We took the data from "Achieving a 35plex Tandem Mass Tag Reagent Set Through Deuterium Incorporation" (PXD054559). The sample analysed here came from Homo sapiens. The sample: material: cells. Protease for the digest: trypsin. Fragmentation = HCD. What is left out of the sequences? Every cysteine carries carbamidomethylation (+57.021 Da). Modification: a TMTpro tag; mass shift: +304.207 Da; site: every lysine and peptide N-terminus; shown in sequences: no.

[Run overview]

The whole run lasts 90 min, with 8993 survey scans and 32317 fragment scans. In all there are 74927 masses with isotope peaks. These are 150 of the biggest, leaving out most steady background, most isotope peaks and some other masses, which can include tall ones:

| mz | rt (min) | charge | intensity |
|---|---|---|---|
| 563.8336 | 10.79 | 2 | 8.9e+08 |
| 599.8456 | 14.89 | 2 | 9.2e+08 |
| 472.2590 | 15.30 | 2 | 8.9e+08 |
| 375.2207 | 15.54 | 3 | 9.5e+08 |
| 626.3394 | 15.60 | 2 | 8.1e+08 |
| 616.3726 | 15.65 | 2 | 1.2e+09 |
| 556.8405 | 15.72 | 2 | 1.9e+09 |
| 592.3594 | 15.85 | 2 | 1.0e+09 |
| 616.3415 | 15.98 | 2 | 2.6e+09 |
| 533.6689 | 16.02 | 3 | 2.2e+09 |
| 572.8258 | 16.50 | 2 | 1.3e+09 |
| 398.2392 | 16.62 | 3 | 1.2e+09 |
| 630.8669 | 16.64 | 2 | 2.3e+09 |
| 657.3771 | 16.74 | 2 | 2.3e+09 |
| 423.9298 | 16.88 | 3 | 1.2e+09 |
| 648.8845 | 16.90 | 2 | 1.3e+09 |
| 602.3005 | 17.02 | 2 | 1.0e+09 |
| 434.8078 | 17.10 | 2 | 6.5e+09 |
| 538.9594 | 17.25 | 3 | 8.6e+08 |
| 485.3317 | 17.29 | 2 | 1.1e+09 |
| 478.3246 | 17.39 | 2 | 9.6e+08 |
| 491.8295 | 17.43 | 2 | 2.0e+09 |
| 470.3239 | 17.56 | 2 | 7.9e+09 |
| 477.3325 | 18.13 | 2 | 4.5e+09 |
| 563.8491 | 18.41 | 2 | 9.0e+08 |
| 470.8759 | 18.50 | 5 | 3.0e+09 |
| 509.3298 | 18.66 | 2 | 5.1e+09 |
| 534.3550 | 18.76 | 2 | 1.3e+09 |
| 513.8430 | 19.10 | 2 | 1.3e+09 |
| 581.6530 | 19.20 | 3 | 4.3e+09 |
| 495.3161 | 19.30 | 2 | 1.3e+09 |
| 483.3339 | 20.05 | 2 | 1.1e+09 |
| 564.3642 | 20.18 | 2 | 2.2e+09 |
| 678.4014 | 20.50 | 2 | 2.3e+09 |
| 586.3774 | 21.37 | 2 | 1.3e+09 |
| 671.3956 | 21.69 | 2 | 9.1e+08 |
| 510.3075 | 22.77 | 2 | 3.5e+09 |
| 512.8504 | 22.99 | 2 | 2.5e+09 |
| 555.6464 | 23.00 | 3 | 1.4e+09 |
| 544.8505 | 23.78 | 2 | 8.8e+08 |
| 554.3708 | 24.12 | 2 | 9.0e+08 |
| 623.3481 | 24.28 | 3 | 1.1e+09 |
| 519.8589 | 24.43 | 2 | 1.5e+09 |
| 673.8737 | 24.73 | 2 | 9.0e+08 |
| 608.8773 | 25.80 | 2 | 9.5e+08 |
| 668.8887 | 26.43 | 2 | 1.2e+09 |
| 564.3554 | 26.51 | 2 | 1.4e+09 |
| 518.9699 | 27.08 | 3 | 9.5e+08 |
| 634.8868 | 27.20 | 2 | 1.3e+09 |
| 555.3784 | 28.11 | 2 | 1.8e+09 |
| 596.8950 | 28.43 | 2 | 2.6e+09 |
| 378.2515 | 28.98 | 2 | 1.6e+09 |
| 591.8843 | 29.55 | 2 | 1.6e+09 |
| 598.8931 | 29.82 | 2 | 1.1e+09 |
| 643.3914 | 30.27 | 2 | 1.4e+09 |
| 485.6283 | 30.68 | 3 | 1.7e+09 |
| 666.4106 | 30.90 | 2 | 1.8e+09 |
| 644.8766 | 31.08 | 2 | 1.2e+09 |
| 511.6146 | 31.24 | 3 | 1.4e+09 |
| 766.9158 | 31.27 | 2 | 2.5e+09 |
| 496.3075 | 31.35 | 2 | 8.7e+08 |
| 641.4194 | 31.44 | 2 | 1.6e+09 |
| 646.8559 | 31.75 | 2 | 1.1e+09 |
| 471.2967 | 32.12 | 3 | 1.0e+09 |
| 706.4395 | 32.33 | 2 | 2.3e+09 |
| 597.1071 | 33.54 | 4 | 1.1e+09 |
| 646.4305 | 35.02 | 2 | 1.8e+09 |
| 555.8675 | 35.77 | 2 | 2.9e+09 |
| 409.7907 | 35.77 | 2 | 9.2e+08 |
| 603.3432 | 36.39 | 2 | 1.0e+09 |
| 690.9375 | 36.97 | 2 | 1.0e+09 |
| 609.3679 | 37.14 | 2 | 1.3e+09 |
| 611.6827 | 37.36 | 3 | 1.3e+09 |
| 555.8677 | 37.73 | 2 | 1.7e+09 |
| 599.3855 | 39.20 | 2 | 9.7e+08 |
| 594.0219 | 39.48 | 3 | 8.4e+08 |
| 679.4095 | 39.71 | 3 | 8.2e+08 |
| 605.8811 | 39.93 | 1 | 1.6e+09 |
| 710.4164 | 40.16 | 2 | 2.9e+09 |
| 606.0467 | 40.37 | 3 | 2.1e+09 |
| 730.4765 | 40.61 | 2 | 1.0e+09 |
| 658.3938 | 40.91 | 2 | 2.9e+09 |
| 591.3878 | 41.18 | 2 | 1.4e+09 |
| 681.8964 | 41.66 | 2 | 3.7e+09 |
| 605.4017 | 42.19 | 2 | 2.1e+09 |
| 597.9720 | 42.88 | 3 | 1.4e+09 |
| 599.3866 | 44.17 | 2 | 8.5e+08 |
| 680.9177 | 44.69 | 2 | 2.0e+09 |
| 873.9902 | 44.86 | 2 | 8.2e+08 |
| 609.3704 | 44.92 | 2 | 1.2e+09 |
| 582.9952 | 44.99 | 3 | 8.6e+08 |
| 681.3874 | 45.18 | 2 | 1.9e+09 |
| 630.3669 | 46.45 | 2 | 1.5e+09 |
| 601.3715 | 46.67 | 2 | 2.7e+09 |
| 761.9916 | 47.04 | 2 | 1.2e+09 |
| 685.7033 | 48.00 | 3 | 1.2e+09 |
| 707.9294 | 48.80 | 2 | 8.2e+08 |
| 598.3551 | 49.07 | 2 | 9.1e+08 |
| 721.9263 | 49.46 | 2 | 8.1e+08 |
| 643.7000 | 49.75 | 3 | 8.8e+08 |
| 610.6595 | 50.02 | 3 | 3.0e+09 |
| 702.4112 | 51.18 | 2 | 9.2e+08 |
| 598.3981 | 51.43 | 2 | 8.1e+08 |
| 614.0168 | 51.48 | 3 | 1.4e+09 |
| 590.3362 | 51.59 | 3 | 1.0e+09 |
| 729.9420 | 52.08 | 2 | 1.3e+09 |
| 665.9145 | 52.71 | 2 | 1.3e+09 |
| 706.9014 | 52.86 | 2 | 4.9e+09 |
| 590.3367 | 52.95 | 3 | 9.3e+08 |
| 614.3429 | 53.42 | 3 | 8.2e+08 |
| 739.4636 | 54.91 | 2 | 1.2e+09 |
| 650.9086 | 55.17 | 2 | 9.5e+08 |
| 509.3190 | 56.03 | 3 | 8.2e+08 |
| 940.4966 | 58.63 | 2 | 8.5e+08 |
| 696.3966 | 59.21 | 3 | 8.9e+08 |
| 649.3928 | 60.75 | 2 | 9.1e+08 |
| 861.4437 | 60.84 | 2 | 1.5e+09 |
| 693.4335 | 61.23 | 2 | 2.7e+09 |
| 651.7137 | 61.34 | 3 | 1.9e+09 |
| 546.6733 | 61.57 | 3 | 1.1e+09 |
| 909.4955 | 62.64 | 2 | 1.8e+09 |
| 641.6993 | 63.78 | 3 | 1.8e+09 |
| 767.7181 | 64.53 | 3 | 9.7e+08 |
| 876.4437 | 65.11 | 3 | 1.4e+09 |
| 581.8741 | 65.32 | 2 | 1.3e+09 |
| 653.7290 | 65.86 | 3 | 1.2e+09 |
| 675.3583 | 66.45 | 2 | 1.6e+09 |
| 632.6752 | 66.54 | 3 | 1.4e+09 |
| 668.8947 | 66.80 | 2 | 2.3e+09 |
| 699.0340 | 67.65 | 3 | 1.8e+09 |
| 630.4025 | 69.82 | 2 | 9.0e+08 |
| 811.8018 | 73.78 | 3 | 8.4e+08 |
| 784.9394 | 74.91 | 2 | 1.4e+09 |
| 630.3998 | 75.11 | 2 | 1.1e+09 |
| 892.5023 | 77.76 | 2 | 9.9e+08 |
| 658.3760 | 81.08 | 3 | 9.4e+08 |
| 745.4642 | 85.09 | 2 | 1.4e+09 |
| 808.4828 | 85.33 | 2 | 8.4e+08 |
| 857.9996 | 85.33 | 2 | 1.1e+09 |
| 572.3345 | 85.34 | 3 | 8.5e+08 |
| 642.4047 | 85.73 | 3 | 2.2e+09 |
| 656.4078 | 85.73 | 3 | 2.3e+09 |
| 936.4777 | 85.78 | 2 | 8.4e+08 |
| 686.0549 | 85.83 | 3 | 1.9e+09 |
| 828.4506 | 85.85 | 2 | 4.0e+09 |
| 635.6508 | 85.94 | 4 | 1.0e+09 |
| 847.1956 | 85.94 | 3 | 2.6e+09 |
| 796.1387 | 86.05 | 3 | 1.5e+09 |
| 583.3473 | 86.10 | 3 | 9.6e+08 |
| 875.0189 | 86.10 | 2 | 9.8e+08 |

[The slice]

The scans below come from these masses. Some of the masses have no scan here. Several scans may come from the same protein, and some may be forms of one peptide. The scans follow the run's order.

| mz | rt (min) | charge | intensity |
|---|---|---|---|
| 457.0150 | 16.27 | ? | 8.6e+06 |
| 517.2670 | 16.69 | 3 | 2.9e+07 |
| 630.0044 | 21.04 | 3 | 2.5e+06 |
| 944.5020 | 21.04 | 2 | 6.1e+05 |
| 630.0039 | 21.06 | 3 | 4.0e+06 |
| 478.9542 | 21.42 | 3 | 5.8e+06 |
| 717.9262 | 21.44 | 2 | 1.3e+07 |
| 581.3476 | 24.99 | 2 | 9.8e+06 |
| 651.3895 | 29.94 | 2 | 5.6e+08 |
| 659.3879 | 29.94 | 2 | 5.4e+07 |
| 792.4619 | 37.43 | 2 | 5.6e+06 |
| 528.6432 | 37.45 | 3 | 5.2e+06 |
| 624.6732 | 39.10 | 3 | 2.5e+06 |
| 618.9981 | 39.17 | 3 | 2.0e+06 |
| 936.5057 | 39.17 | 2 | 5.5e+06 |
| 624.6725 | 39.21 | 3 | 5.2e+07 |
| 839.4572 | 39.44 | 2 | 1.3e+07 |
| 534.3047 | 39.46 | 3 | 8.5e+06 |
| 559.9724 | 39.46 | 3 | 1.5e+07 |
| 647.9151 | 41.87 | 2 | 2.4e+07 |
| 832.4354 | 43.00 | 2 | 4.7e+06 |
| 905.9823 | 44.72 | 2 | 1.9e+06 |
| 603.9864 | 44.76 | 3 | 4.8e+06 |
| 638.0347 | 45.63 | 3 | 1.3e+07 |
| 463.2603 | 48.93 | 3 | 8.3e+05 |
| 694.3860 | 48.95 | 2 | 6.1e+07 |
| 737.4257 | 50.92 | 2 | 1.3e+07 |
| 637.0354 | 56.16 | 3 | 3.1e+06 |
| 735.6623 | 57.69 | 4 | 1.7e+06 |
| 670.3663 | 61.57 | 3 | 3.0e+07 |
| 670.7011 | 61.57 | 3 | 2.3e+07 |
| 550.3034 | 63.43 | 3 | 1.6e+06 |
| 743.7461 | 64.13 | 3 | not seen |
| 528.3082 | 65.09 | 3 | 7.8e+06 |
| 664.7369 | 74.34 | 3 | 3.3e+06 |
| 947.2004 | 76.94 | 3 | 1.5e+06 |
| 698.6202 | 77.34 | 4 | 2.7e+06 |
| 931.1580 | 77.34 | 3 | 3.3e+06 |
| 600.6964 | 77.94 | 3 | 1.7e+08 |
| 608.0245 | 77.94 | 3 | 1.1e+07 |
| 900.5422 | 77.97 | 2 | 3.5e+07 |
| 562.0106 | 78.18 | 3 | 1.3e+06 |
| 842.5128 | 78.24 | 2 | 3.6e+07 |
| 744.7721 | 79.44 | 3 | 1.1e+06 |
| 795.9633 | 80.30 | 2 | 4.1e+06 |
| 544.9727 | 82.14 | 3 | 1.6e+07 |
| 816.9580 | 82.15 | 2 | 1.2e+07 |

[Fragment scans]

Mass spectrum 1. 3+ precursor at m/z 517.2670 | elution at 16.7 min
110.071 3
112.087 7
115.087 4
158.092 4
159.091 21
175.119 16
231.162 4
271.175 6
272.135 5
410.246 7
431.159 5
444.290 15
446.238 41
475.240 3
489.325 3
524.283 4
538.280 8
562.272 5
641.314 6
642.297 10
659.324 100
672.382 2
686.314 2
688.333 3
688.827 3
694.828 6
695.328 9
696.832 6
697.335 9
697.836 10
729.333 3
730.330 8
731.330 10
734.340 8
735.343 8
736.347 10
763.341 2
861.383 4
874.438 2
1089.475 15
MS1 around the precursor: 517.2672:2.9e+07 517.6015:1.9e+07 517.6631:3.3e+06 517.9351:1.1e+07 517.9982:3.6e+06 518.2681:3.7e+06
Putative peptide: RPMSDPSWNR
Confidence: near certain
From: GTPase-activating protein and VPS9 domain-containing protein 1 (GAPVD1, Q14C86)
Ion assignments: 659.324 is y5, 446.238 is b5²⁺, 159.091 is imm(W), 175.119 is y1, 1089.475 is y9, 642.297 is y5-NH3, 538.280 is b7²⁺, 112.087 is imm(R-NH3), 271.175 is b2-NH3²⁺, 641.314 is y5-H2O, 272.135 is y2-NH3, 431.159 is PMSD internal, 562.272 is y4, 231.162 is b1²⁺, 861.383 is y7, 158.092 is y1-NH3, 475.240 is y3, 874.438 is b5-NH3, 672.382 is b3-NH3

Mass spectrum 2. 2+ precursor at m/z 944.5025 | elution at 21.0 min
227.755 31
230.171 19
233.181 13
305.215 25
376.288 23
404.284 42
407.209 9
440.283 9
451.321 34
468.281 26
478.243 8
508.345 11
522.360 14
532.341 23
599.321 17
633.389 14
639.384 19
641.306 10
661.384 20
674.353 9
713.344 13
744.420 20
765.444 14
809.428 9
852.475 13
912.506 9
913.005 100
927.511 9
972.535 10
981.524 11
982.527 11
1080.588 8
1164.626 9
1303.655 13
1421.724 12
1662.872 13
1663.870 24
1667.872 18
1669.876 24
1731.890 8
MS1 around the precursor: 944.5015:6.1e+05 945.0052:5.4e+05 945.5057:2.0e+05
Putative peptide: VQEM[+15.9949]VESNEAK
Confidence: near certain
From: GTPase-activating protein and VPS9 domain-containing protein 1 (GAPVD1, Q14C86)
Ion assignments: 404.284 is b1, 451.321 is y1, 305.215 is whole tag, 376.288 is a1, 532.341 is b2, 661.384 is b3, 744.420 is b4-CH4SO, 633.389 is a3, 765.444 is y4, 522.360 is y2, 852.475 is y5, 982.527 is y6 isotope, 981.524 is y6, 972.535 is b6-CH4SO, 912.506 is precursor-CH4SO²⁺, 1080.588 is y7

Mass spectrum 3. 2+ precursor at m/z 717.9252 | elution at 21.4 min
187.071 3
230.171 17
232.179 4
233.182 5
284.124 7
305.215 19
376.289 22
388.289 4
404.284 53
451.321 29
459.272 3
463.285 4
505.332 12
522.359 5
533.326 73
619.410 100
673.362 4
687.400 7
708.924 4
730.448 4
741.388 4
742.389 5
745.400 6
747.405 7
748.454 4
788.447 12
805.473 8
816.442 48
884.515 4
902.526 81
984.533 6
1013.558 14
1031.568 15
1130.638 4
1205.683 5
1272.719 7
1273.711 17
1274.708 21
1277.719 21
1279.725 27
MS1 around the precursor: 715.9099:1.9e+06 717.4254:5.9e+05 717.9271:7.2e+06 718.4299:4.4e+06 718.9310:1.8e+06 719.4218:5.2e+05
Putative peptide: VEPGEPAK
Confidence: near certain
From: UPF0690 protein C1orf52 (C1orf52, Q8N6N3)
Ion assignments: 619.410 is y3, 902.526 is y6, 533.326 is b2, 404.284 is b1, 816.442 is b5, 451.321 is y1, 376.289 is a1, 305.215 is whole tag, 1031.568 is y7, 1013.558 is y7-H2O, 788.447 is y5-NH3, 505.332 is a2, 805.473 is y5, 687.400 is b4, 284.124 is EPG internal, 984.533 is b7, 522.359 is y2, 748.454 is y4, 884.515 is y6-H2O, 708.924 is precursor-H2O²⁺, 730.448 is y4-H2O, 187.071 is GE internal

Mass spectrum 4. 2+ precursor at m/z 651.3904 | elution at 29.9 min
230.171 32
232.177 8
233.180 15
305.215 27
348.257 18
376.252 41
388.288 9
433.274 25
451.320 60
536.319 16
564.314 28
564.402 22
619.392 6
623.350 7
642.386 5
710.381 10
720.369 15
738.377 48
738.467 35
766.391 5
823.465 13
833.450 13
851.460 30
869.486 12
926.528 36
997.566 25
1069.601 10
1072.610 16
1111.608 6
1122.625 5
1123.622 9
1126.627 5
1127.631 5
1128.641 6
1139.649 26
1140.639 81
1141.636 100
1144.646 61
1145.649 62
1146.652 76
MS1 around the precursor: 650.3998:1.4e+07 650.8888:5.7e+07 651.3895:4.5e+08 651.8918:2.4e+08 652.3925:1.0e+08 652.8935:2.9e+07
Putative peptide: AGMSSLK
Confidence: near certain
From: T-complex protein 1 subunit zeta (CCT6A, P40227) (or a close relative)
Ion assignments: 451.320 is y1, 738.377 is b5, 376.252 is b1, 926.528 is y6, 738.467 is y4, 851.460 is b6, 564.314 is b3, 305.215 is whole tag, 433.274 is b2, 564.402 is y2, 348.257 is a1, 536.319 is a3, 720.369 is b5-H2O, 833.450 is b6-H2O, 823.465 is a6, 710.381 is a5, 642.386 is precursor-H2O²⁺

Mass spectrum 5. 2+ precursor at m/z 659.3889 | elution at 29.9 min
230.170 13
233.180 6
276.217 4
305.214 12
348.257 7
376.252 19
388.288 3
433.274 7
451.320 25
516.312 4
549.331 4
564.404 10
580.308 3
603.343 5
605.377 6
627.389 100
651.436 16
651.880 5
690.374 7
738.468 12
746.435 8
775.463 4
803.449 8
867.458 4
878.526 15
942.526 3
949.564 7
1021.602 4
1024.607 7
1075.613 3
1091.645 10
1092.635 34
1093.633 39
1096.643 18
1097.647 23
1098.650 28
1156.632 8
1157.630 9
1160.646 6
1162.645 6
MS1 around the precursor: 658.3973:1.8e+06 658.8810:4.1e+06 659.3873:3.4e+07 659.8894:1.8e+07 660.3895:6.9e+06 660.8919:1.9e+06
Compared with scan 4, the neutral mass is about 16.00 Da heavier. Shared peaks include that scan's b1, b2, y1, y2 and y4. Shifted by that mass: that scan's b3 to 580.308, b6 to 867.458, y6 to 942.526.
Putative peptide: AGM[+15.9949]SSLK
Confidence: near certain
From: T-complex protein 1 subunit zeta (CCT6A, P40227) (or a close relative)
Ion assignments: 627.389 is precursor-CH4SO²⁺, 451.320 is y1, 376.252 is b1, 651.436 is y3, 878.526 is y6-CH4SO, 305.214 is whole tag, 738.468 is y4, 564.404 is y2, 690.374 is b5-CH4SO, 348.257 is a1, 433.274 is b2, 603.343 is b4-CH4SO, 516.312 is b3-CH4SO, 867.458 is b6, 942.526 is y6, 580.308 is b3

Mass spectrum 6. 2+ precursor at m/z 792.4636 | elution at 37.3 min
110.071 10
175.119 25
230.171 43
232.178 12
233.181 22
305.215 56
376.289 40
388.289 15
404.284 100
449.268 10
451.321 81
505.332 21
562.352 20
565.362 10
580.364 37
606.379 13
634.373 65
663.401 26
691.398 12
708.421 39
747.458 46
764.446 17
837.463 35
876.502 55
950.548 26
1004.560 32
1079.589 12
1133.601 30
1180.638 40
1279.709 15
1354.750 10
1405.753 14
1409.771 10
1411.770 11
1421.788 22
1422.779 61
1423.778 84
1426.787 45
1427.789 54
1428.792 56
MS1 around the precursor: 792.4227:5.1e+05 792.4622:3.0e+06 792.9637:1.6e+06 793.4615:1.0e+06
Putative peptide: VTELEQEK
Confidence: near certain
From: Unconventional myosin-Va (MYO5A, Q9Y4I1)
Ion assignments: 404.284 is b1, 451.321 is y1, 634.373 is b3, 305.215 is whole tag, 876.502 is b5, 747.458 is b4, 1180.638 is y7, 376.289 is a1, 708.421 is y3, 580.364 is y2, 837.463 is y4, 1004.560 is b6, 1133.601 is b7, 950.548 is y5, 505.332 is b2, 562.352 is y2-H2O, 606.379 is a3, 1079.589 is y6, 691.398 is y3-NH3

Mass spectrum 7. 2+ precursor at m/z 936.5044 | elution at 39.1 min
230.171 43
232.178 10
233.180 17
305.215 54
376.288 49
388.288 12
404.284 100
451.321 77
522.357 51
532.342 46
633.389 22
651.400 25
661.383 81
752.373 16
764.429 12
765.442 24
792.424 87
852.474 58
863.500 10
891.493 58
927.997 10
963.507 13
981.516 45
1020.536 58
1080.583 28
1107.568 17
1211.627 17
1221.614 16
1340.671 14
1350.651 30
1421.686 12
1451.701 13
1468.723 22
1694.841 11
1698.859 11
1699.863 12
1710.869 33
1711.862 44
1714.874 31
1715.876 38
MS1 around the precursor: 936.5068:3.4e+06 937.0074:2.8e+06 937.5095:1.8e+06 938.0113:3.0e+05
Compared with scan 2, this peptide measures about 16.00 Da lighter. The peaks in common include scan 2's b2, b3, y1, y2, y4, y5, y6 and y7.
Putative peptide: VQEMVESNEAK
Confidence: near certain
From: GTPase-activating protein and VPS9 domain-containing protein 1 (GAPVD1, Q14C86)
Ion assignments: 404.284 is b1, 792.424 is b4, 661.383 is b3, 451.321 is y1, 852.474 is y5, 891.493 is b5, 1020.536 is b6, 305.215 is whole tag, 522.357 is y2, 376.288 is a1, 532.342 is b2, 981.516 is y6, 1350.651 is b9, 1080.583 is y7, 651.400 is y3, 765.442 is y4, 633.389 is a3, 1468.723 is y10, 1107.568 is b7, 1211.627 is y8, 1221.614 is b8, 1340.671 is y9, 1451.701 is y10-NH3, 963.507 is y6-H2O, 1421.686 is b10, 764.429 is a4, 863.500 is a5, 927.997 is precursor-NH3²⁺

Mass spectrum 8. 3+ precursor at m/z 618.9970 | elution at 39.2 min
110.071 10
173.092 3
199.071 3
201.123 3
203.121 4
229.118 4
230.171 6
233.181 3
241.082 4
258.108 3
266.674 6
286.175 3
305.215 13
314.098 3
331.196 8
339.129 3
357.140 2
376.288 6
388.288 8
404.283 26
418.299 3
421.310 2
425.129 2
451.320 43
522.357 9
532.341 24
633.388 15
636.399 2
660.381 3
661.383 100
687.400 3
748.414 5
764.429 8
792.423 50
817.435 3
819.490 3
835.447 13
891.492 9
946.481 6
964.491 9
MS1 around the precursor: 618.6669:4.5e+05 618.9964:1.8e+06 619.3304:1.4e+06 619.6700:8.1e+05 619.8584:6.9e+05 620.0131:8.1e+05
Compared with scan 7, this peptide measures about 17.03 Da lighter. Shared peaks include scan 7's b1, b2, b3, b4, b5, y1 and y2. Shifted by that mass: scan 7's y4 to 748.414, y5 to 835.447, y6 to 964.491.
Putative peptide: VQEMVESN[-17.0265]EAK
Confidence: likely
From: GTPase-activating protein and VPS9 domain-containing protein 1 (GAPVD1, Q14C86), if the peptide is right
Ion assignments: 661.383 is b3, 792.423 is b4, 451.320 is y1, 404.283 is b1, 532.341 is b2, 633.388 is a3, 835.447 is y5, 305.215 is whole tag, 891.492 is b5, 964.491 is y6, 522.357 is y2, 764.429 is a4, 946.481 is y6-H2O, 376.288 is a1, 748.414 is y4, 229.118 is VE internal, 314.098 is ESN[-17.0265] internal, 817.435 is y5-H2O, 201.123 is VE-CO internal, 258.108 is QE internal

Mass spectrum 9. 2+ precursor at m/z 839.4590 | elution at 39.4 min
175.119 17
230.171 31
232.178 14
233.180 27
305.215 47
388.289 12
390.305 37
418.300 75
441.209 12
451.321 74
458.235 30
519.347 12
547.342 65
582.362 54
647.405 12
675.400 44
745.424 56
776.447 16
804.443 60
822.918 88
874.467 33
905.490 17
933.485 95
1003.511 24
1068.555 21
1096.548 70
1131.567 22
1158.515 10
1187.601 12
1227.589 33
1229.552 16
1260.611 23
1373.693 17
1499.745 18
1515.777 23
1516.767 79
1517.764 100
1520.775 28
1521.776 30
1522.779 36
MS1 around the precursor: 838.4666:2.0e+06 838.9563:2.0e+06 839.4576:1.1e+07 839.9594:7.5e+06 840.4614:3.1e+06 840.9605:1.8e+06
Putative peptide: LEQEEYMK
Confidence: near certain
From: Unconventional myosin-Va (MYO5A, Q9Y4I1) (or a close relative)
Ion assignments: 933.485 is b5, 418.300 is b1, 451.321 is y1, 1096.548 is b6, 547.342 is b2, 804.443 is b4, 745.424 is y3, 582.362 is y2, 305.215 is whole tag, 675.400 is b3, 390.305 is a1, 1227.589 is b7, 874.467 is y4, 1003.511 is y5, 1260.611 is y7, 1131.567 is y6, 1068.555 is a6, 905.490 is a5, 776.447 is a4, 519.347 is a2, 647.405 is a3

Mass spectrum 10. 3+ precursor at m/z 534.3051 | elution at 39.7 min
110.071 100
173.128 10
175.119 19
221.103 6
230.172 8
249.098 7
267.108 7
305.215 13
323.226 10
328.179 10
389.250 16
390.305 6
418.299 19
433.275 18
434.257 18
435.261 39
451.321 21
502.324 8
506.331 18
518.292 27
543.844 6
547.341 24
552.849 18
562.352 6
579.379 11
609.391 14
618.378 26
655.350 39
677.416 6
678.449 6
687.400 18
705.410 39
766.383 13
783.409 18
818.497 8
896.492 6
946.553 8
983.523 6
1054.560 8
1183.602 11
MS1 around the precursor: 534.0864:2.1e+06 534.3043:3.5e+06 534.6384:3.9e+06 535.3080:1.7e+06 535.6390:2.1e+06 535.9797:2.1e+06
Putative peptide: IEASLQHEITR
Confidence: near certain
From: Unconventional myosin-Va (MYO5A, Q9Y4I1)
Ion assignments: 110.071 is imm(H), 655.350 is y5, 705.410 is b4, 518.292 is y4, 618.378 is b3, 547.341 is b2, 418.299 is b1, 175.119 is y1, 687.400 is b4-H2O, 783.409 is y6, 389.250 is y3, 766.383 is y6-NH3, 305.215 is whole tag, 1183.602 is y10, 328.179 is y5²⁺, 818.497 is b5, 946.553 is b6, 1054.560 is y9, 249.098 is HE-H2O internal, 267.108 is HE internal, 896.492 is y7, 677.416 is a4, 390.305 is a1, 983.523 is y8

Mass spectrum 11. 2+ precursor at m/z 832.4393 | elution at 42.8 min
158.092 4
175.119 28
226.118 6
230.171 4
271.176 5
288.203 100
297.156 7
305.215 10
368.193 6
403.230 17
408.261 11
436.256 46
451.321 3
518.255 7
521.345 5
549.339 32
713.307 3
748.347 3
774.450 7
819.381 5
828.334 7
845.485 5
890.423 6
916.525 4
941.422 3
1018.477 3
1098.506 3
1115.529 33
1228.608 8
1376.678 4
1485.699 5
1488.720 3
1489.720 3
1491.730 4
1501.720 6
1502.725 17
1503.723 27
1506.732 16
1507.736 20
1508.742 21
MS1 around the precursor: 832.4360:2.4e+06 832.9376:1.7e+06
Putative peptide: MLPQAATEDDIR
Confidence: near certain
From: RNA-binding protein 10 (RBM10, P98175)
Ion assignments: 288.203 is y2, 436.256 is b1, 1115.529 is y10, 549.339 is b2, 175.119 is y1, 403.230 is y3, 408.261 is a1, 305.215 is whole tag, 1228.608 is y11, 774.450 is b4, 518.255 is y4, 297.156 is PQA internal, 368.193 is PQAA internal, 890.423 is y8, 226.118 is PQ internal, 521.345 is a2, 271.176 is y2-NH3, 819.381 is y7, 845.485 is b5, 1376.678 is b10, 916.525 is b6, 158.092 is y1-NH3, 1098.506 is y10-NH3, 1018.477 is y9, 748.347 is y6

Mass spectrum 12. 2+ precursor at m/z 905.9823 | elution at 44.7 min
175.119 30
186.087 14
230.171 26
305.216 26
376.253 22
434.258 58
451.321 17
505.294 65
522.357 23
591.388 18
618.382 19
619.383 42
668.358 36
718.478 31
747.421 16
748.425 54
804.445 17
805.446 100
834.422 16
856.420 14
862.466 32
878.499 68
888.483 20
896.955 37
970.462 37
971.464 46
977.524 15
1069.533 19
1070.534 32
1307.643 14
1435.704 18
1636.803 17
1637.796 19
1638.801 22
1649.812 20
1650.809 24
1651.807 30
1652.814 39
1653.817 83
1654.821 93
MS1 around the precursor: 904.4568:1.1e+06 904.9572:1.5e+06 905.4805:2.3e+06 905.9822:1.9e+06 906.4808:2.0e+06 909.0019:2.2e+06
Putative peptide: AQNSELASTANMLR at M+1
Confidence: long shot
Alternative assignments: AQNSELASTAN[+0.9840]MLR (long shot)
From: Transcription factor Jun (JUN, P05412), if the peptide is right
Ion assignments, assuming the first: 896.955 is precursor-NH3²⁺, 175.119 is y1, 305.216 is whole tag, 376.253 is b1, 834.422 is b5

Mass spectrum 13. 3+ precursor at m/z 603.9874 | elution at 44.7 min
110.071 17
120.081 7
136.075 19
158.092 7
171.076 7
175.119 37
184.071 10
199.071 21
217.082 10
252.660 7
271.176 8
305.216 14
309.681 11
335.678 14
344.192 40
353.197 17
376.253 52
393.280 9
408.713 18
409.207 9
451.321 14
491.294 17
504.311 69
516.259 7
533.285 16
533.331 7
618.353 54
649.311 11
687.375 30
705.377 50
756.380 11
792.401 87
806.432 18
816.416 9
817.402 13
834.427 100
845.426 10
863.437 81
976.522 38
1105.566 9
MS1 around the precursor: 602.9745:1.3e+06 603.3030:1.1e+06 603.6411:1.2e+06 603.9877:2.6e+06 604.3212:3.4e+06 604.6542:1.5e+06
Putative peptide: AQNSELASTANMLR
Confidence: near certain
From: Transcription factor Jun (JUN, P05412)
Ion assignments: 834.427 is b5, 792.401 is y7, 863.437 is y8, 504.311 is b2, 618.353 is b3, 376.253 is b1, 705.377 is b4, 976.522 is y9, 175.119 is y1, 687.375 is b4-H2O, 199.071 is SE-H2O internal, 806.432 is a5, 533.285 is y4, 305.216 is whole tag, 817.402 is b5-NH3, 217.082 is SE internal, 845.426 is y8-H2O, 1105.566 is b8, 816.416 is b5-H2O, 271.176 is y2-NH3, 516.259 is y4-NH3, 158.092 is y1-NH3

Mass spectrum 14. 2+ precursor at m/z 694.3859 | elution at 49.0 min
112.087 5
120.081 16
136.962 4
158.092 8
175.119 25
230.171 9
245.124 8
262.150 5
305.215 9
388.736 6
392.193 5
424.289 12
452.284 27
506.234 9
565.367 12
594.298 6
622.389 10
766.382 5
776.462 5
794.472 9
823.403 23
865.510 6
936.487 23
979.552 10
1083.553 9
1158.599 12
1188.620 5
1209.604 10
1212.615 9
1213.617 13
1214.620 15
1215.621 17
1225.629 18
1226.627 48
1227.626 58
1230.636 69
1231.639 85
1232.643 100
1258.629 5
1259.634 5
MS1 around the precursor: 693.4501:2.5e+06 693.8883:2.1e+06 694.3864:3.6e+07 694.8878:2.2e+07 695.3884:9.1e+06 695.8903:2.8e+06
Putative peptide: FIGATANFSR
Confidence: near certain
From: Ribonuclease H2 subunit C (RNASEH2C, Q8TDP1)
Ion assignments: 452.284 is b1, 175.119 is y1, 936.487 is y9, 823.403 is y8, 120.081 is imm(F), 424.289 is a1, 565.367 is b2, 979.552 is b7, 622.389 is b3, 305.215 is whole tag, 506.234 is y4-NH3, 794.472 is b5, 158.092 is y1-NH3, 245.124 is y2-NH3, 865.510 is b6, 594.298 is y5, 776.462 is b5-H2O, 112.087 is imm(R-NH3), 262.150 is y2, 392.193 is y3-NH3, 766.382 is y7

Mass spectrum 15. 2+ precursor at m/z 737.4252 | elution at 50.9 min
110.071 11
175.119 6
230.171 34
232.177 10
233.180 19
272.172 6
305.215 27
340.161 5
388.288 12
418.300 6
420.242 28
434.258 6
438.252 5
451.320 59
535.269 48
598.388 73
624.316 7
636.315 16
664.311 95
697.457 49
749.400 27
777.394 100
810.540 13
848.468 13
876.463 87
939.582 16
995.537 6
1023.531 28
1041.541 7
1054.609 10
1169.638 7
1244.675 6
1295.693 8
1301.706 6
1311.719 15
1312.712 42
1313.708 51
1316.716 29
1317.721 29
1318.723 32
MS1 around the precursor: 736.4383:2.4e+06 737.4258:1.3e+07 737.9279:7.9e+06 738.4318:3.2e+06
Putative peptide: DDEIVFK
Confidence: near certain
From: MKI67 FHA domain-interacting nucleolar phosphoprotein (NIFK, Q9BYG3)
Ion assignments: 777.394 is b4, 664.311 is b3, 876.463 is b5, 598.388 is y2, 451.320 is y1, 697.457 is y3, 535.269 is b2, 1023.531 is b6, 420.242 is b1, 749.400 is a4, 305.215 is whole tag, 939.582 is y5, 636.315 is a3, 810.540 is y4, 848.468 is a5, 1054.609 is y6, 995.537 is a6

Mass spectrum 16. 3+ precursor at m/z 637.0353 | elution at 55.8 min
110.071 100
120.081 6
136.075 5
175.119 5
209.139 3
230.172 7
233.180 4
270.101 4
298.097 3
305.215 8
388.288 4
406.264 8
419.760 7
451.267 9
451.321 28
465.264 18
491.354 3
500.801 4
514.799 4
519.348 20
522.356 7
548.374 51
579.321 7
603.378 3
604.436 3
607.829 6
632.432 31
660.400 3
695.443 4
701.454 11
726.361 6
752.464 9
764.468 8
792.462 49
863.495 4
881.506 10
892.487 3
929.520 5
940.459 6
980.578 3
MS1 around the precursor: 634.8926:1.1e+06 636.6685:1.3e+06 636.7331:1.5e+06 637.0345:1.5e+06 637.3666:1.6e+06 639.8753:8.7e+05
Putative peptide: TIICHVEGFPK
Confidence: near certain
From: CD166 antigen (ALCAM, Q13740)
Ion assignments: 110.071 is imm(H), 548.374 is y2, 792.462 is b4, 632.432 is b3, 451.321 is y1, 519.348 is b2, 465.264 is b5²⁺, 881.506 is y5, 752.464 is y4, 764.468 is a4, 406.264 is b1, 305.215 is whole tag, 579.321 is b7²⁺, 120.081 is imm(F), 607.829 is b8²⁺, 929.520 is b5, 695.443 is y3, 863.495 is y5-H2O, 270.101 is CH-CO internal, 514.799 is b6²⁺, 980.578 is y6, 298.097 is CH internal, 604.436 is a3, 491.354 is a2

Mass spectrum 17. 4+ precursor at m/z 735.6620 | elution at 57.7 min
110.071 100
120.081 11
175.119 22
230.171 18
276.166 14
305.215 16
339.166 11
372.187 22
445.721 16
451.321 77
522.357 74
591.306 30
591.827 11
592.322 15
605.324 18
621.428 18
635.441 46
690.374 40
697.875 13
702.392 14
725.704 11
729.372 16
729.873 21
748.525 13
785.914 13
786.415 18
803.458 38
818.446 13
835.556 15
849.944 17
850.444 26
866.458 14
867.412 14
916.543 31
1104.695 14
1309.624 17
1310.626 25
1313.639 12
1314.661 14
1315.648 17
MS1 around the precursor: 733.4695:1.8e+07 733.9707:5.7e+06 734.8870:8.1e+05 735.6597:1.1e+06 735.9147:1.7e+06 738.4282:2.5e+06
Putative peptide: DGNVLLHEM[+15.9949]QIQHPTASLIAK
Confidence: near certain
From: T-complex protein 1 subunit zeta (CCT6A, P40227)
Ion assignments: 110.071 is imm(H), 451.321 is y1, 522.357 is y2, 635.441 is y3, 690.374 is b4, 803.458 is b5, 916.543 is b6, 591.306 is b3, 850.444 is b12²⁺ isotope, 729.873 is b10²⁺ isotope, 786.415 is b11²⁺ isotope, 849.944 is b12²⁺, 305.215 is whole tag, 729.372 is b10²⁺, 835.556 is y5, 1104.695 is y8, 785.914 is b11²⁺, 748.525 is y4, 591.827 is b8²⁺

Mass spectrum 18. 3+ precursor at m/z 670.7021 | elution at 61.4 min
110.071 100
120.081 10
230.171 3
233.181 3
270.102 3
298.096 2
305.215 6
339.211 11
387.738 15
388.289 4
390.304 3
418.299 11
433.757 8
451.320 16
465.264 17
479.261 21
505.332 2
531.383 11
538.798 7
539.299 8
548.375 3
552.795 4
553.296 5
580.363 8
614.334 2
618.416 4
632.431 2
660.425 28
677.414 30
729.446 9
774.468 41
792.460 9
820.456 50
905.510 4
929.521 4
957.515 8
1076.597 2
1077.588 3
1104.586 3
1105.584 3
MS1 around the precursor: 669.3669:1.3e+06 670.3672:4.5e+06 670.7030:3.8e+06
Putative peptide: LLECHFMPPEK at M+1
Confidence: near certain
From: MKI67 FHA domain-interacting nucleolar phosphoprotein (NIFK, Q9BYG3)
Ion assignments: 110.071 is imm(H), 820.456 is b4, 774.468 is y4, 677.414 is y3, 660.425 is b3, 479.261 is b5²⁺, 451.320 is y1, 387.738 is y4²⁺, 418.299 is b1, 339.211 is y3²⁺, 531.383 is b2, 120.081 is imm(F), 792.460 is a4, 580.363 is y2, 957.515 is b5, 305.215 is whole tag, 553.296 is b6²⁺ isotope, 905.510 is y5, 929.521 is a5, 552.795 is b6²⁺, 1105.584 is b6 isotope, 270.102 is CH-CO internal, 390.304 is a1, 1104.586 is b6, 632.431 is a3, 298.096 is CH internal

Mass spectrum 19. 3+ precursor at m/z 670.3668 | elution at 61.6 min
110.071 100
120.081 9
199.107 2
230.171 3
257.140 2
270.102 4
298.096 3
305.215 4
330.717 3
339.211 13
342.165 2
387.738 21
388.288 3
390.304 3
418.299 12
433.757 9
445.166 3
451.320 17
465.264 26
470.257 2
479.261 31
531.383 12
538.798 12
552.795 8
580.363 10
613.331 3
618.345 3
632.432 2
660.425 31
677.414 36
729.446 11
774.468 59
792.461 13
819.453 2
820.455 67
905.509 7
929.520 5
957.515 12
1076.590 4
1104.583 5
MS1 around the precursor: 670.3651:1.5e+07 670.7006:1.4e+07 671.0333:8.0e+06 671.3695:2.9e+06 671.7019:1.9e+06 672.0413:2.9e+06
Putative peptide: LLECHFMPPEK
Confidence: near certain
From: MKI67 FHA domain-interacting nucleolar phosphoprotein (NIFK, Q9BYG3)
Ion assignments: 110.071 is imm(H), 820.455 is b4, 774.468 is y4, 677.414 is y3, 660.425 is b3, 479.261 is b5²⁺, 387.738 is y4²⁺, 451.320 is y1, 339.211 is y3²⁺, 792.461 is a4, 531.383 is b2, 418.299 is b1, 957.515 is b5, 580.363 is y2, 120.081 is imm(F), 552.795 is b6²⁺, 905.509 is y5, 1104.583 is b6, 929.520 is a5, 305.215 is whole tag, 1076.590 is a6, 270.102 is CH-CO internal, 390.304 is a1, 298.096 is CH internal, 445.166 is CHF internal, 470.257 is b5-H2O²⁺, 632.432 is a3

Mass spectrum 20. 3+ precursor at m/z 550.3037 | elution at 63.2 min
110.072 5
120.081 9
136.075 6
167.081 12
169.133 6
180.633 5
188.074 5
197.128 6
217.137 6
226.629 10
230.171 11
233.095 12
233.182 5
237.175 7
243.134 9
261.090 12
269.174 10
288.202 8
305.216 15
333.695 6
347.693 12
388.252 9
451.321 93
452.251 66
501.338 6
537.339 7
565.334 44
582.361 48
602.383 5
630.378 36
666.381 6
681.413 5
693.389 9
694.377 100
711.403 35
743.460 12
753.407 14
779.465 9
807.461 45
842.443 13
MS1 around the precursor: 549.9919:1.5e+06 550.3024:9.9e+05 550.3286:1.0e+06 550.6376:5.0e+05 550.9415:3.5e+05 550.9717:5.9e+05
Putative peptide: M[+15.9949]IEIMEMK
Confidence: near certain
From: T-complex protein 1 subunit zeta (CCT6A, P40227)
Ion assignments: 694.377 is b3, 451.321 is y1, 452.251 is b1, 582.361 is y2, 807.461 is b4, 565.334 is b2, 630.378 is b3-CH4SO, 711.403 is y3, 305.216 is whole tag, 842.443 is y4, 261.090 is ME internal, 347.693 is y3-NH3²⁺, 233.095 is ME-CO internal, 743.460 is b4-CH4SO, 779.465 is a4, 693.389 is y3-H2O, 243.134 is IE internal, 537.339 is a2, 501.338 is b2-CH4SO, 666.381 is a3

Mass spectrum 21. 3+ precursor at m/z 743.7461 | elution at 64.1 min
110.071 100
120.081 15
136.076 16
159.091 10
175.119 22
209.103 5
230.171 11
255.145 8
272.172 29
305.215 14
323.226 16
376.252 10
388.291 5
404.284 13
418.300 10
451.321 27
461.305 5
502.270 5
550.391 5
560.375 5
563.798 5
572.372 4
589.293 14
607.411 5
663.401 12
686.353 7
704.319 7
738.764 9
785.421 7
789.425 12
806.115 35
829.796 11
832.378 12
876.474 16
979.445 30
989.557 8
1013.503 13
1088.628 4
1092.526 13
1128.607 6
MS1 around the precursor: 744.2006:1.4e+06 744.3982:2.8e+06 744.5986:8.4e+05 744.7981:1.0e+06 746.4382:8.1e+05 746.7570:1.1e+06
Putative peptide: YSMVGGNLVINNPDK
Confidence: very likely
From: Contactin-1 (CNTN1, Q12860)
Ion assignments: 451.321 is y1, 136.076 is imm(Y), 305.215 is whole tag, 1013.503 is b7, 663.401 is y3, 785.421 is b4, 686.353 is b3

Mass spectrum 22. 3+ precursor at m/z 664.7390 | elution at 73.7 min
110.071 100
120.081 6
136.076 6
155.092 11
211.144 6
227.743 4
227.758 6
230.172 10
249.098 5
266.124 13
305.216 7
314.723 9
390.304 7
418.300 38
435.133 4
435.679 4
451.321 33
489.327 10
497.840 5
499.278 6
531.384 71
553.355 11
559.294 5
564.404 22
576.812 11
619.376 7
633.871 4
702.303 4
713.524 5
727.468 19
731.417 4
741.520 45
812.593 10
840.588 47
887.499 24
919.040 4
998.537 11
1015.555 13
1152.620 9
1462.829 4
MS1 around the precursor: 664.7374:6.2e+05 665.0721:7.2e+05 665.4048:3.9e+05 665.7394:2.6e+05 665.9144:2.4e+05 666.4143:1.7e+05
Putative peptide: LLPLVHQCYLK
Confidence: near certain
From: Glutaredoxin-2, mitochondrial (GLRX2, Q9NS18)
Ion assignments: 110.071 is imm(H), 531.384 is b2, 840.588 is b5, 741.520 is b4, 418.300 is b1, 451.321 is y1, 887.499 is y4, 564.404 is y2, 727.468 is y3, 1015.555 is y5, 266.124 is HQ internal, 576.812 is y6²⁺, 553.355 is b7²⁺, 998.537 is y5-NH3, 812.593 is a5, 489.327 is b6²⁺, 1152.620 is y6, 305.216 is whole tag, 390.304 is a1, 211.144 is LP internal, 136.076 is imm(Y), 713.524 is a4, 731.417 is y9²⁺

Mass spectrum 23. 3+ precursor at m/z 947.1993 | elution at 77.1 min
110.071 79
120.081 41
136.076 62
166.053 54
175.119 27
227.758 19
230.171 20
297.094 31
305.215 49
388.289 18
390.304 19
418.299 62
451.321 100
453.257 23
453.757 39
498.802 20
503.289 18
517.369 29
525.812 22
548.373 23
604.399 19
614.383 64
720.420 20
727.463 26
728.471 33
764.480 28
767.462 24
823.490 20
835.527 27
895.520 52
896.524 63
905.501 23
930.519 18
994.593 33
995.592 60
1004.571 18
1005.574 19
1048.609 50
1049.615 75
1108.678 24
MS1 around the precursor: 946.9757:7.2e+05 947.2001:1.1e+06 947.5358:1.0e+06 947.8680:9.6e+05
Putative peptide: IVSYQVIGEDNVAVPSHLYK
Confidence: near certain
From: Nuclease EXOG, mitochondrial (EXOG, Q9Y2C4)
Ion assignments: 451.321 is y1, 110.071 is imm(H), 614.383 is y2, 136.076 is imm(Y), 418.299 is b1, 895.520 is b5, 1048.609 is y6, 305.215 is whole tag, 994.593 is b6, 517.369 is b2, 727.463 is y3, 767.462 is b4, 390.304 is a1, 604.399 is b3

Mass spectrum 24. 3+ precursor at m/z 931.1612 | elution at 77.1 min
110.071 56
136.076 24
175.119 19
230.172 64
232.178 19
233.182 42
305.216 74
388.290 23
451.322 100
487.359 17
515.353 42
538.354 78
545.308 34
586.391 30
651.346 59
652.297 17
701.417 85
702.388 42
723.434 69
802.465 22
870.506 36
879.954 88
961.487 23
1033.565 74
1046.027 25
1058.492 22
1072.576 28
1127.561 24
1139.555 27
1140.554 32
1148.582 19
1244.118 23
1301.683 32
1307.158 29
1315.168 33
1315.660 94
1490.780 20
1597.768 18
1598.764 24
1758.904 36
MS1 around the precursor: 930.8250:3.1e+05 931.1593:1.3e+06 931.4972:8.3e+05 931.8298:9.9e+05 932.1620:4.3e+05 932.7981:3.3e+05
Putative peptide: PLADTMRPDTLQDYFGQSK
Confidence: near certain
From: ATPase WRNIP1 (WRNIP1, Q96S55)
Ion assignments: 451.322 is y1, 879.954 is b13²⁺, 701.417 is b4, 538.354 is y2, 305.216 is whole tag, 1033.565 is y6, 723.434 is y4, 651.346 is b9²⁺, 515.353 is b2, 870.506 is y5, 1758.904 is b13, 545.308 is b7²⁺, 1301.683 is b9, 586.391 is b3, 1072.576 is b7-NH3, 1046.027 is y15²⁺, 136.076 is imm(Y), 1127.561 is b17²⁺, 961.487 is b14²⁺, 802.465 is b5, 1490.780 is y10, 1148.582 is y7, 487.359 is a2

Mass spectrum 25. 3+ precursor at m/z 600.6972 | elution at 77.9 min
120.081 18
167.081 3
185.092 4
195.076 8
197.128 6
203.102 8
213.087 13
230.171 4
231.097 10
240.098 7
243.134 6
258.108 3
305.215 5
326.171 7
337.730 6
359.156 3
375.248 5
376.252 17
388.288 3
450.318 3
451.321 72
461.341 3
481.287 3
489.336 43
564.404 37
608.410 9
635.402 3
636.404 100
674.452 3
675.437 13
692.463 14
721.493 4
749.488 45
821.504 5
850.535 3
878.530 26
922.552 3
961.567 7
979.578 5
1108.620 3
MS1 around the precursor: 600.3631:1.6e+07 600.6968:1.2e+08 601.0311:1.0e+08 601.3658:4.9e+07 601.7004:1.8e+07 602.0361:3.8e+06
Putative peptide: ALFLETEQLK
Confidence: near certain
From: CD166 antigen (ALCAM, Q13740)
Ion assignments: 636.404 is b3, 451.321 is y1, 749.488 is b4, 489.336 is b2, 564.404 is y2, 878.530 is b5, 120.081 is imm(F), 376.252 is b1, 692.463 is y3, 675.437 is y3-NH3, 213.087 is ET-H2O internal, 231.097 is ET internal, 608.410 is a3, 203.102 is ET-CO internal, 961.567 is b6-H2O, 240.098 is EQ-H2O internal, 243.134 is LE internal, 305.215 is whole tag, 821.504 is y4, 979.578 is b6, 721.493 is a4, 359.156 is TEQ internal, 1108.620 is b7, 850.535 is a5, 461.341 is a2, 922.552 is y5, 674.452 is y3-H2O, 258.108 is EQ internal

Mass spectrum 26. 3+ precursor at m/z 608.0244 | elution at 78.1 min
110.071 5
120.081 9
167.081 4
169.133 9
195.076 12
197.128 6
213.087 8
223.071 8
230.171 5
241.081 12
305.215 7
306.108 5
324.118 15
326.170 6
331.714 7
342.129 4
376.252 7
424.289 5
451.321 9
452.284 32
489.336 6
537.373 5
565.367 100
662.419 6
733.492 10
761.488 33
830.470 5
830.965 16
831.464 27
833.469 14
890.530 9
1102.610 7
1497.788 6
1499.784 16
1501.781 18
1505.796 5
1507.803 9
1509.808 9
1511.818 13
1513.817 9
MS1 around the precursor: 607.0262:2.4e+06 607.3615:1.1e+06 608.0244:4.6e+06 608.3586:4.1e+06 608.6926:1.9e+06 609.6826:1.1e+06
Putative peptide: ALFLETEQLK, carrying a sodium ion in place of a proton (+21.982 Da) at an undetermined site
Confidence: long shot
From: CD166 antigen (ALCAM, Q13740), if the peptide is right
Ion assignments: 451.321 is y1, 120.081 is imm(F), 376.252 is b1, 305.215 is whole tag, 489.336 is b2

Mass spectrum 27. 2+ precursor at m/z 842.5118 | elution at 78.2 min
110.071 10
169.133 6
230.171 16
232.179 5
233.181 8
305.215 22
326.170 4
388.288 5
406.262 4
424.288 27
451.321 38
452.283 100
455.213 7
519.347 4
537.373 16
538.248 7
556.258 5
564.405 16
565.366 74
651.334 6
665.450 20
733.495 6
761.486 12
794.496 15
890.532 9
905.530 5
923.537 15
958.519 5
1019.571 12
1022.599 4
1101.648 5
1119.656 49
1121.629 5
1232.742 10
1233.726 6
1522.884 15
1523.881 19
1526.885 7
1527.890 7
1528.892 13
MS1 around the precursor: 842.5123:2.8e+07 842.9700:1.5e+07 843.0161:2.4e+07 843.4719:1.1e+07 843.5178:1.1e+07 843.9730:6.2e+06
Putative peptide: FLPVEETLK
Confidence: near certain
From: RNA polymerase II-associated factor 1 homolog (PAF1, Q8N7H5)
Ion assignments: 452.283 is b1, 565.366 is b2, 1119.656 is y7, 451.321 is y1, 424.288 is a1, 305.215 is whole tag, 665.450 is y3, 564.405 is y2, 537.373 is a2, 794.496 is y4, 923.537 is y5, 761.486 is b4, 1019.571 is b6, 1232.742 is y8, 890.532 is b5, 455.213 is PVEE internal, 733.495 is a4, 556.258 is PVEET internal, 1101.648 is y7-H2O, 905.530 is y5-H2O, 326.170 is PVE internal, 1022.599 is y6

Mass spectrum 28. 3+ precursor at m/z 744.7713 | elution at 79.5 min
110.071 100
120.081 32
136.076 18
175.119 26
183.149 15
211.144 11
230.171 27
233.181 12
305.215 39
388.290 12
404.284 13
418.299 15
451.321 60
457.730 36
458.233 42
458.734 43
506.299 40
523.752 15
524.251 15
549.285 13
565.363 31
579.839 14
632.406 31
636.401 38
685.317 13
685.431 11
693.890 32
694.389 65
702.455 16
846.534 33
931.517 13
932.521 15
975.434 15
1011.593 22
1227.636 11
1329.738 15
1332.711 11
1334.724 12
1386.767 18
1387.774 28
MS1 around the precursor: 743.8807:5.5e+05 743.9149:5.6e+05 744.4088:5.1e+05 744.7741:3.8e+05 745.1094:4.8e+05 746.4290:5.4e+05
Putative peptide: RLQPPDFIDPLANK
Confidence: near certain
From: RNA polymerase II elongation factor ELL (ELL, P55199)
Ion assignments: 451.321 is y1, 506.299 is b6²⁺, 305.215 is whole tag, 636.401 is y3, 846.534 is y5, 693.890 is b9²⁺, 120.081 is imm(F), 565.363 is y2, 1387.774 is b9 isotope, 1011.593 is b6, 1386.767 is b9, 702.455 is b3, 579.839 is b7²⁺, 685.317 is PPDFID internal, 685.431 is b3-NH3

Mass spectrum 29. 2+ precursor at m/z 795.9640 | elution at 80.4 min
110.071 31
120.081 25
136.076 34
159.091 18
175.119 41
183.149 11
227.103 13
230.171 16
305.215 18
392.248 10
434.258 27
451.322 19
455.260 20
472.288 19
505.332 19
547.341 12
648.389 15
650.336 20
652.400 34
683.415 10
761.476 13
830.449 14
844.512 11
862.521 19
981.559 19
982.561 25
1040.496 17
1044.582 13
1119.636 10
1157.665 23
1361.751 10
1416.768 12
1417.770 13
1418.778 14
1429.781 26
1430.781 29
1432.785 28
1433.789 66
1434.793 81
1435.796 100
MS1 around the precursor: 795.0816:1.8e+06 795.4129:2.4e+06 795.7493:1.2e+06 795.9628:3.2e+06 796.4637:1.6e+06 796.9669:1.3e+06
Putative peptide: ELTITWAPLSR
Confidence: near certain
From: Contactin-1 (CNTN1, Q12860)
Ion assignments: 175.119 is y1, 434.258 is b1, 1157.665 is y10, 455.260 is y4-NH3, 862.521 is b5, 472.288 is y4, 159.091 is imm(W), 305.215 is whole tag, 648.389 is b3, 830.449 is y7, 761.476 is b4, 1044.582 is y9, 547.341 is b2, 844.512 is b5-H2O, 1119.636 is b7

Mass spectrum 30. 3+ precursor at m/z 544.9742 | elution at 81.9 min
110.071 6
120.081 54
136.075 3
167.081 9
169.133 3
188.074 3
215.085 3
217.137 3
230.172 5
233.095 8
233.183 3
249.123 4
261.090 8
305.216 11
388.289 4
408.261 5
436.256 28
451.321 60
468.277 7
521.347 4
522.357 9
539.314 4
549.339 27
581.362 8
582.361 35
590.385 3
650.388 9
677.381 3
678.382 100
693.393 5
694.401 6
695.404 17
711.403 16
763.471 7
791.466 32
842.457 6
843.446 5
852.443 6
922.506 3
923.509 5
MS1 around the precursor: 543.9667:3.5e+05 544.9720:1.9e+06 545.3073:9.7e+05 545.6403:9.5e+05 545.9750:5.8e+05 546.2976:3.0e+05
Compared with scan 20, this peptide measures about 15.99 Da lighter. The peaks in common include that scan's y1, y2 and y3. Moved by the same mass: that scan's b1 to 436.256, b2 to 549.339, b3 to 678.382, b4 to 791.466.
Putative peptide: MIEIMEMK
Confidence: near certain
From: T-complex protein 1 subunit zeta (CCT6A, P40227)
Ion assignments: 678.382 is b3, 451.321 is y1, 582.361 is y2, 791.466 is b4, 436.256 is b1, 549.339 is b2, 711.403 is y3, 305.216 is whole tag, 650.388 is a3, 261.090 is ME internal, 233.095 is ME-CO internal, 763.471 is a4, 408.261 is a1, 693.393 is y3-H2O, 521.347 is a2, 922.506 is b5

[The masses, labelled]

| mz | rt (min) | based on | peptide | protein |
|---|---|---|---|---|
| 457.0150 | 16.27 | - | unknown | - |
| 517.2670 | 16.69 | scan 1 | RPMSDPSWNR | GAPVD1 |
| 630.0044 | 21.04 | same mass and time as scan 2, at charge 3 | VQEM[+15.9949]VESNEAK | GAPVD1 |
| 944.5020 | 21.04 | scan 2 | VQEM[+15.9949]VESNEAK | GAPVD1 |
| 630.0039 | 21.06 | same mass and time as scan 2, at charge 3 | VQEM[+15.9949]VESNEAK | GAPVD1 |
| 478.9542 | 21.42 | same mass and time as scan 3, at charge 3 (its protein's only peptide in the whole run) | VEPGEPAK | C1orf52 (rests on one peptide) |
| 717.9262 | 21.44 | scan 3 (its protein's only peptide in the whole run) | VEPGEPAK | C1orf52 (rests on one peptide) |
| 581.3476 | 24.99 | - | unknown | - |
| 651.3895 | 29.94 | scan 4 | AGMSSLK | CCT6A (or a close relative) |
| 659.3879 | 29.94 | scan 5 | AGM[+15.9949]SSLK | CCT6A (or a close relative) |
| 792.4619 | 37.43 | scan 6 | VTELEQEK | MYO5A |
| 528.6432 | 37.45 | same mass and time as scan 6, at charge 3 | VTELEQEK | MYO5A |
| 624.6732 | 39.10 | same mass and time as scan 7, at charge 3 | VQEMVESNEAK | GAPVD1 |
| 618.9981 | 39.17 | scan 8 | VQEMVESN[-17.0265]EAK (uncertain) | GAPVD1, if the peptide is right |
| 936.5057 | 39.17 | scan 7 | VQEMVESNEAK | GAPVD1 |
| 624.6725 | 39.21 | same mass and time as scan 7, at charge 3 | VQEMVESNEAK | GAPVD1 |
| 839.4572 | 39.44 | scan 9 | LEQEEYMK | MYO5A (or a close relative) |
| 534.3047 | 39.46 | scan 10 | IEASLQHEITR | MYO5A |
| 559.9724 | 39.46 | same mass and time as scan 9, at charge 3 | LEQEEYMK | MYO5A (or a close relative) |
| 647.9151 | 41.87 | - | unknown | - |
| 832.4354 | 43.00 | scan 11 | MLPQAATEDDIR | RBM10 |
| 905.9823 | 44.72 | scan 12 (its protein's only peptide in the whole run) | AQNSELASTANMLR at M+1 (only a guess) | JUN, if the peptide is right (rests on one peptide) |
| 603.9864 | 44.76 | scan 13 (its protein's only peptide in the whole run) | AQNSELASTANMLR | JUN (rests on one peptide) |
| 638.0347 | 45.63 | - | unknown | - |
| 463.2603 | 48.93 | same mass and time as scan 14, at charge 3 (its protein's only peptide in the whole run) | FIGATANFSR | RNASEH2C (rests on one peptide) |
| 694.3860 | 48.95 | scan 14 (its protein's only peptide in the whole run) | FIGATANFSR | RNASEH2C (rests on one peptide) |
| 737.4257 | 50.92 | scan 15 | DDEIVFK | NIFK |
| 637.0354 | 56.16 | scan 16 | TIICHVEGFPK | ALCAM |
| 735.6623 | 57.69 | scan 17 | DGNVLLHEM[+15.9949]QIQHPTASLIAK | CCT6A |
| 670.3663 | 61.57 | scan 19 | LLECHFMPPEK | NIFK |
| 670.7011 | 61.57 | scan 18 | LLECHFMPPEK at M+1 | NIFK |
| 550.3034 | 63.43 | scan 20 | M[+15.9949]IEIMEMK | CCT6A |
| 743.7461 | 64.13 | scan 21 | YSMVGGNLVINNPDK | CNTN1 |
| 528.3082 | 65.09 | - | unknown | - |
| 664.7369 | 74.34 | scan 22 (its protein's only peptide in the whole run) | LLPLVHQCYLK | GLRX2 (rests on one peptide) |
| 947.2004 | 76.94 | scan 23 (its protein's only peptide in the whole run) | IVSYQVIGEDNVAVPSHLYK | EXOG (rests on one peptide) |
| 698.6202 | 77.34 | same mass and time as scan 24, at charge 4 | PLADTMRPDTLQDYFGQSK | WRNIP1 |
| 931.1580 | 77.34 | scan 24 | PLADTMRPDTLQDYFGQSK | WRNIP1 |
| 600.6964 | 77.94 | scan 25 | ALFLETEQLK | ALCAM |
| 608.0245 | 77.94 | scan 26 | ALFLETEQLK plus a sodium ion in place of a proton (+21.982 Da), site not determined (only a guess) | ALCAM, if the peptide is right |
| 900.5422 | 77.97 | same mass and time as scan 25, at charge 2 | ALFLETEQLK | ALCAM |
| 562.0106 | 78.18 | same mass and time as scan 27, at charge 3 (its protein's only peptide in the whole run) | FLPVEETLK | PAF1 (rests on one peptide) |
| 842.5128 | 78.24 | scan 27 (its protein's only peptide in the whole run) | FLPVEETLK | PAF1 (rests on one peptide) |
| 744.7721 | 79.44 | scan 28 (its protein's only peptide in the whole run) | RLQPPDFIDPLANK | ELL (rests on one peptide) |
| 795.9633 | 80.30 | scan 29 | ELTITWAPLSR | CNTN1 |
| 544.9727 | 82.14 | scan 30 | MIEIMEMK | CCT6A |
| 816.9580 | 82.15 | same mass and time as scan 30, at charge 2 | MIEIMEMK | CCT6A |

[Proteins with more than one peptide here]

- Scans 1, 2 and 7: 2 peptides of GTPase-activating protein and VPS9 domain-containing protein 1 (GAPVD1, Q14C86). These scans cover residues 247-257 and 911-920 of its 1478 residues. Scan 8 may belong here too.
- Scans 4, 5, 17, 20 and 30: 3 peptides of T-complex protein 1 subunit zeta (CCT6A, P40227). These scans cover residues 59-79, 190-197 and 524-530 of its 531 residues. 1 of the peptides could also come from a close relative.
- Scans 6, 9 and 10: 3 peptides of Unconventional myosin-Va (MYO5A, Q9Y4I1). These scans cover residues 472-479, 1162-1169 and 1397-1407 of its 1855 residues. 1 of the peptides could also come from a close relative.
- Scans 15, 18 and 19: 2 peptides of MKI67 FHA domain-interacting nucleolar phosphoprotein (NIFK, Q9BYG3). These scans cover residues 115-125 and 258-264 of its 293 residues.
- Scans 16 and 25: 2 peptides of CD166 antigen (ALCAM, Q13740). These scans cover residues 143-152 and 432-442 of its 583 residues. Scan 26 may belong here too.
- Scans 21 and 29: 2 peptides of Contactin-1 (CNTN1, Q12860). These scans cover residues 91-105 and 722-732 of its 1018 residues.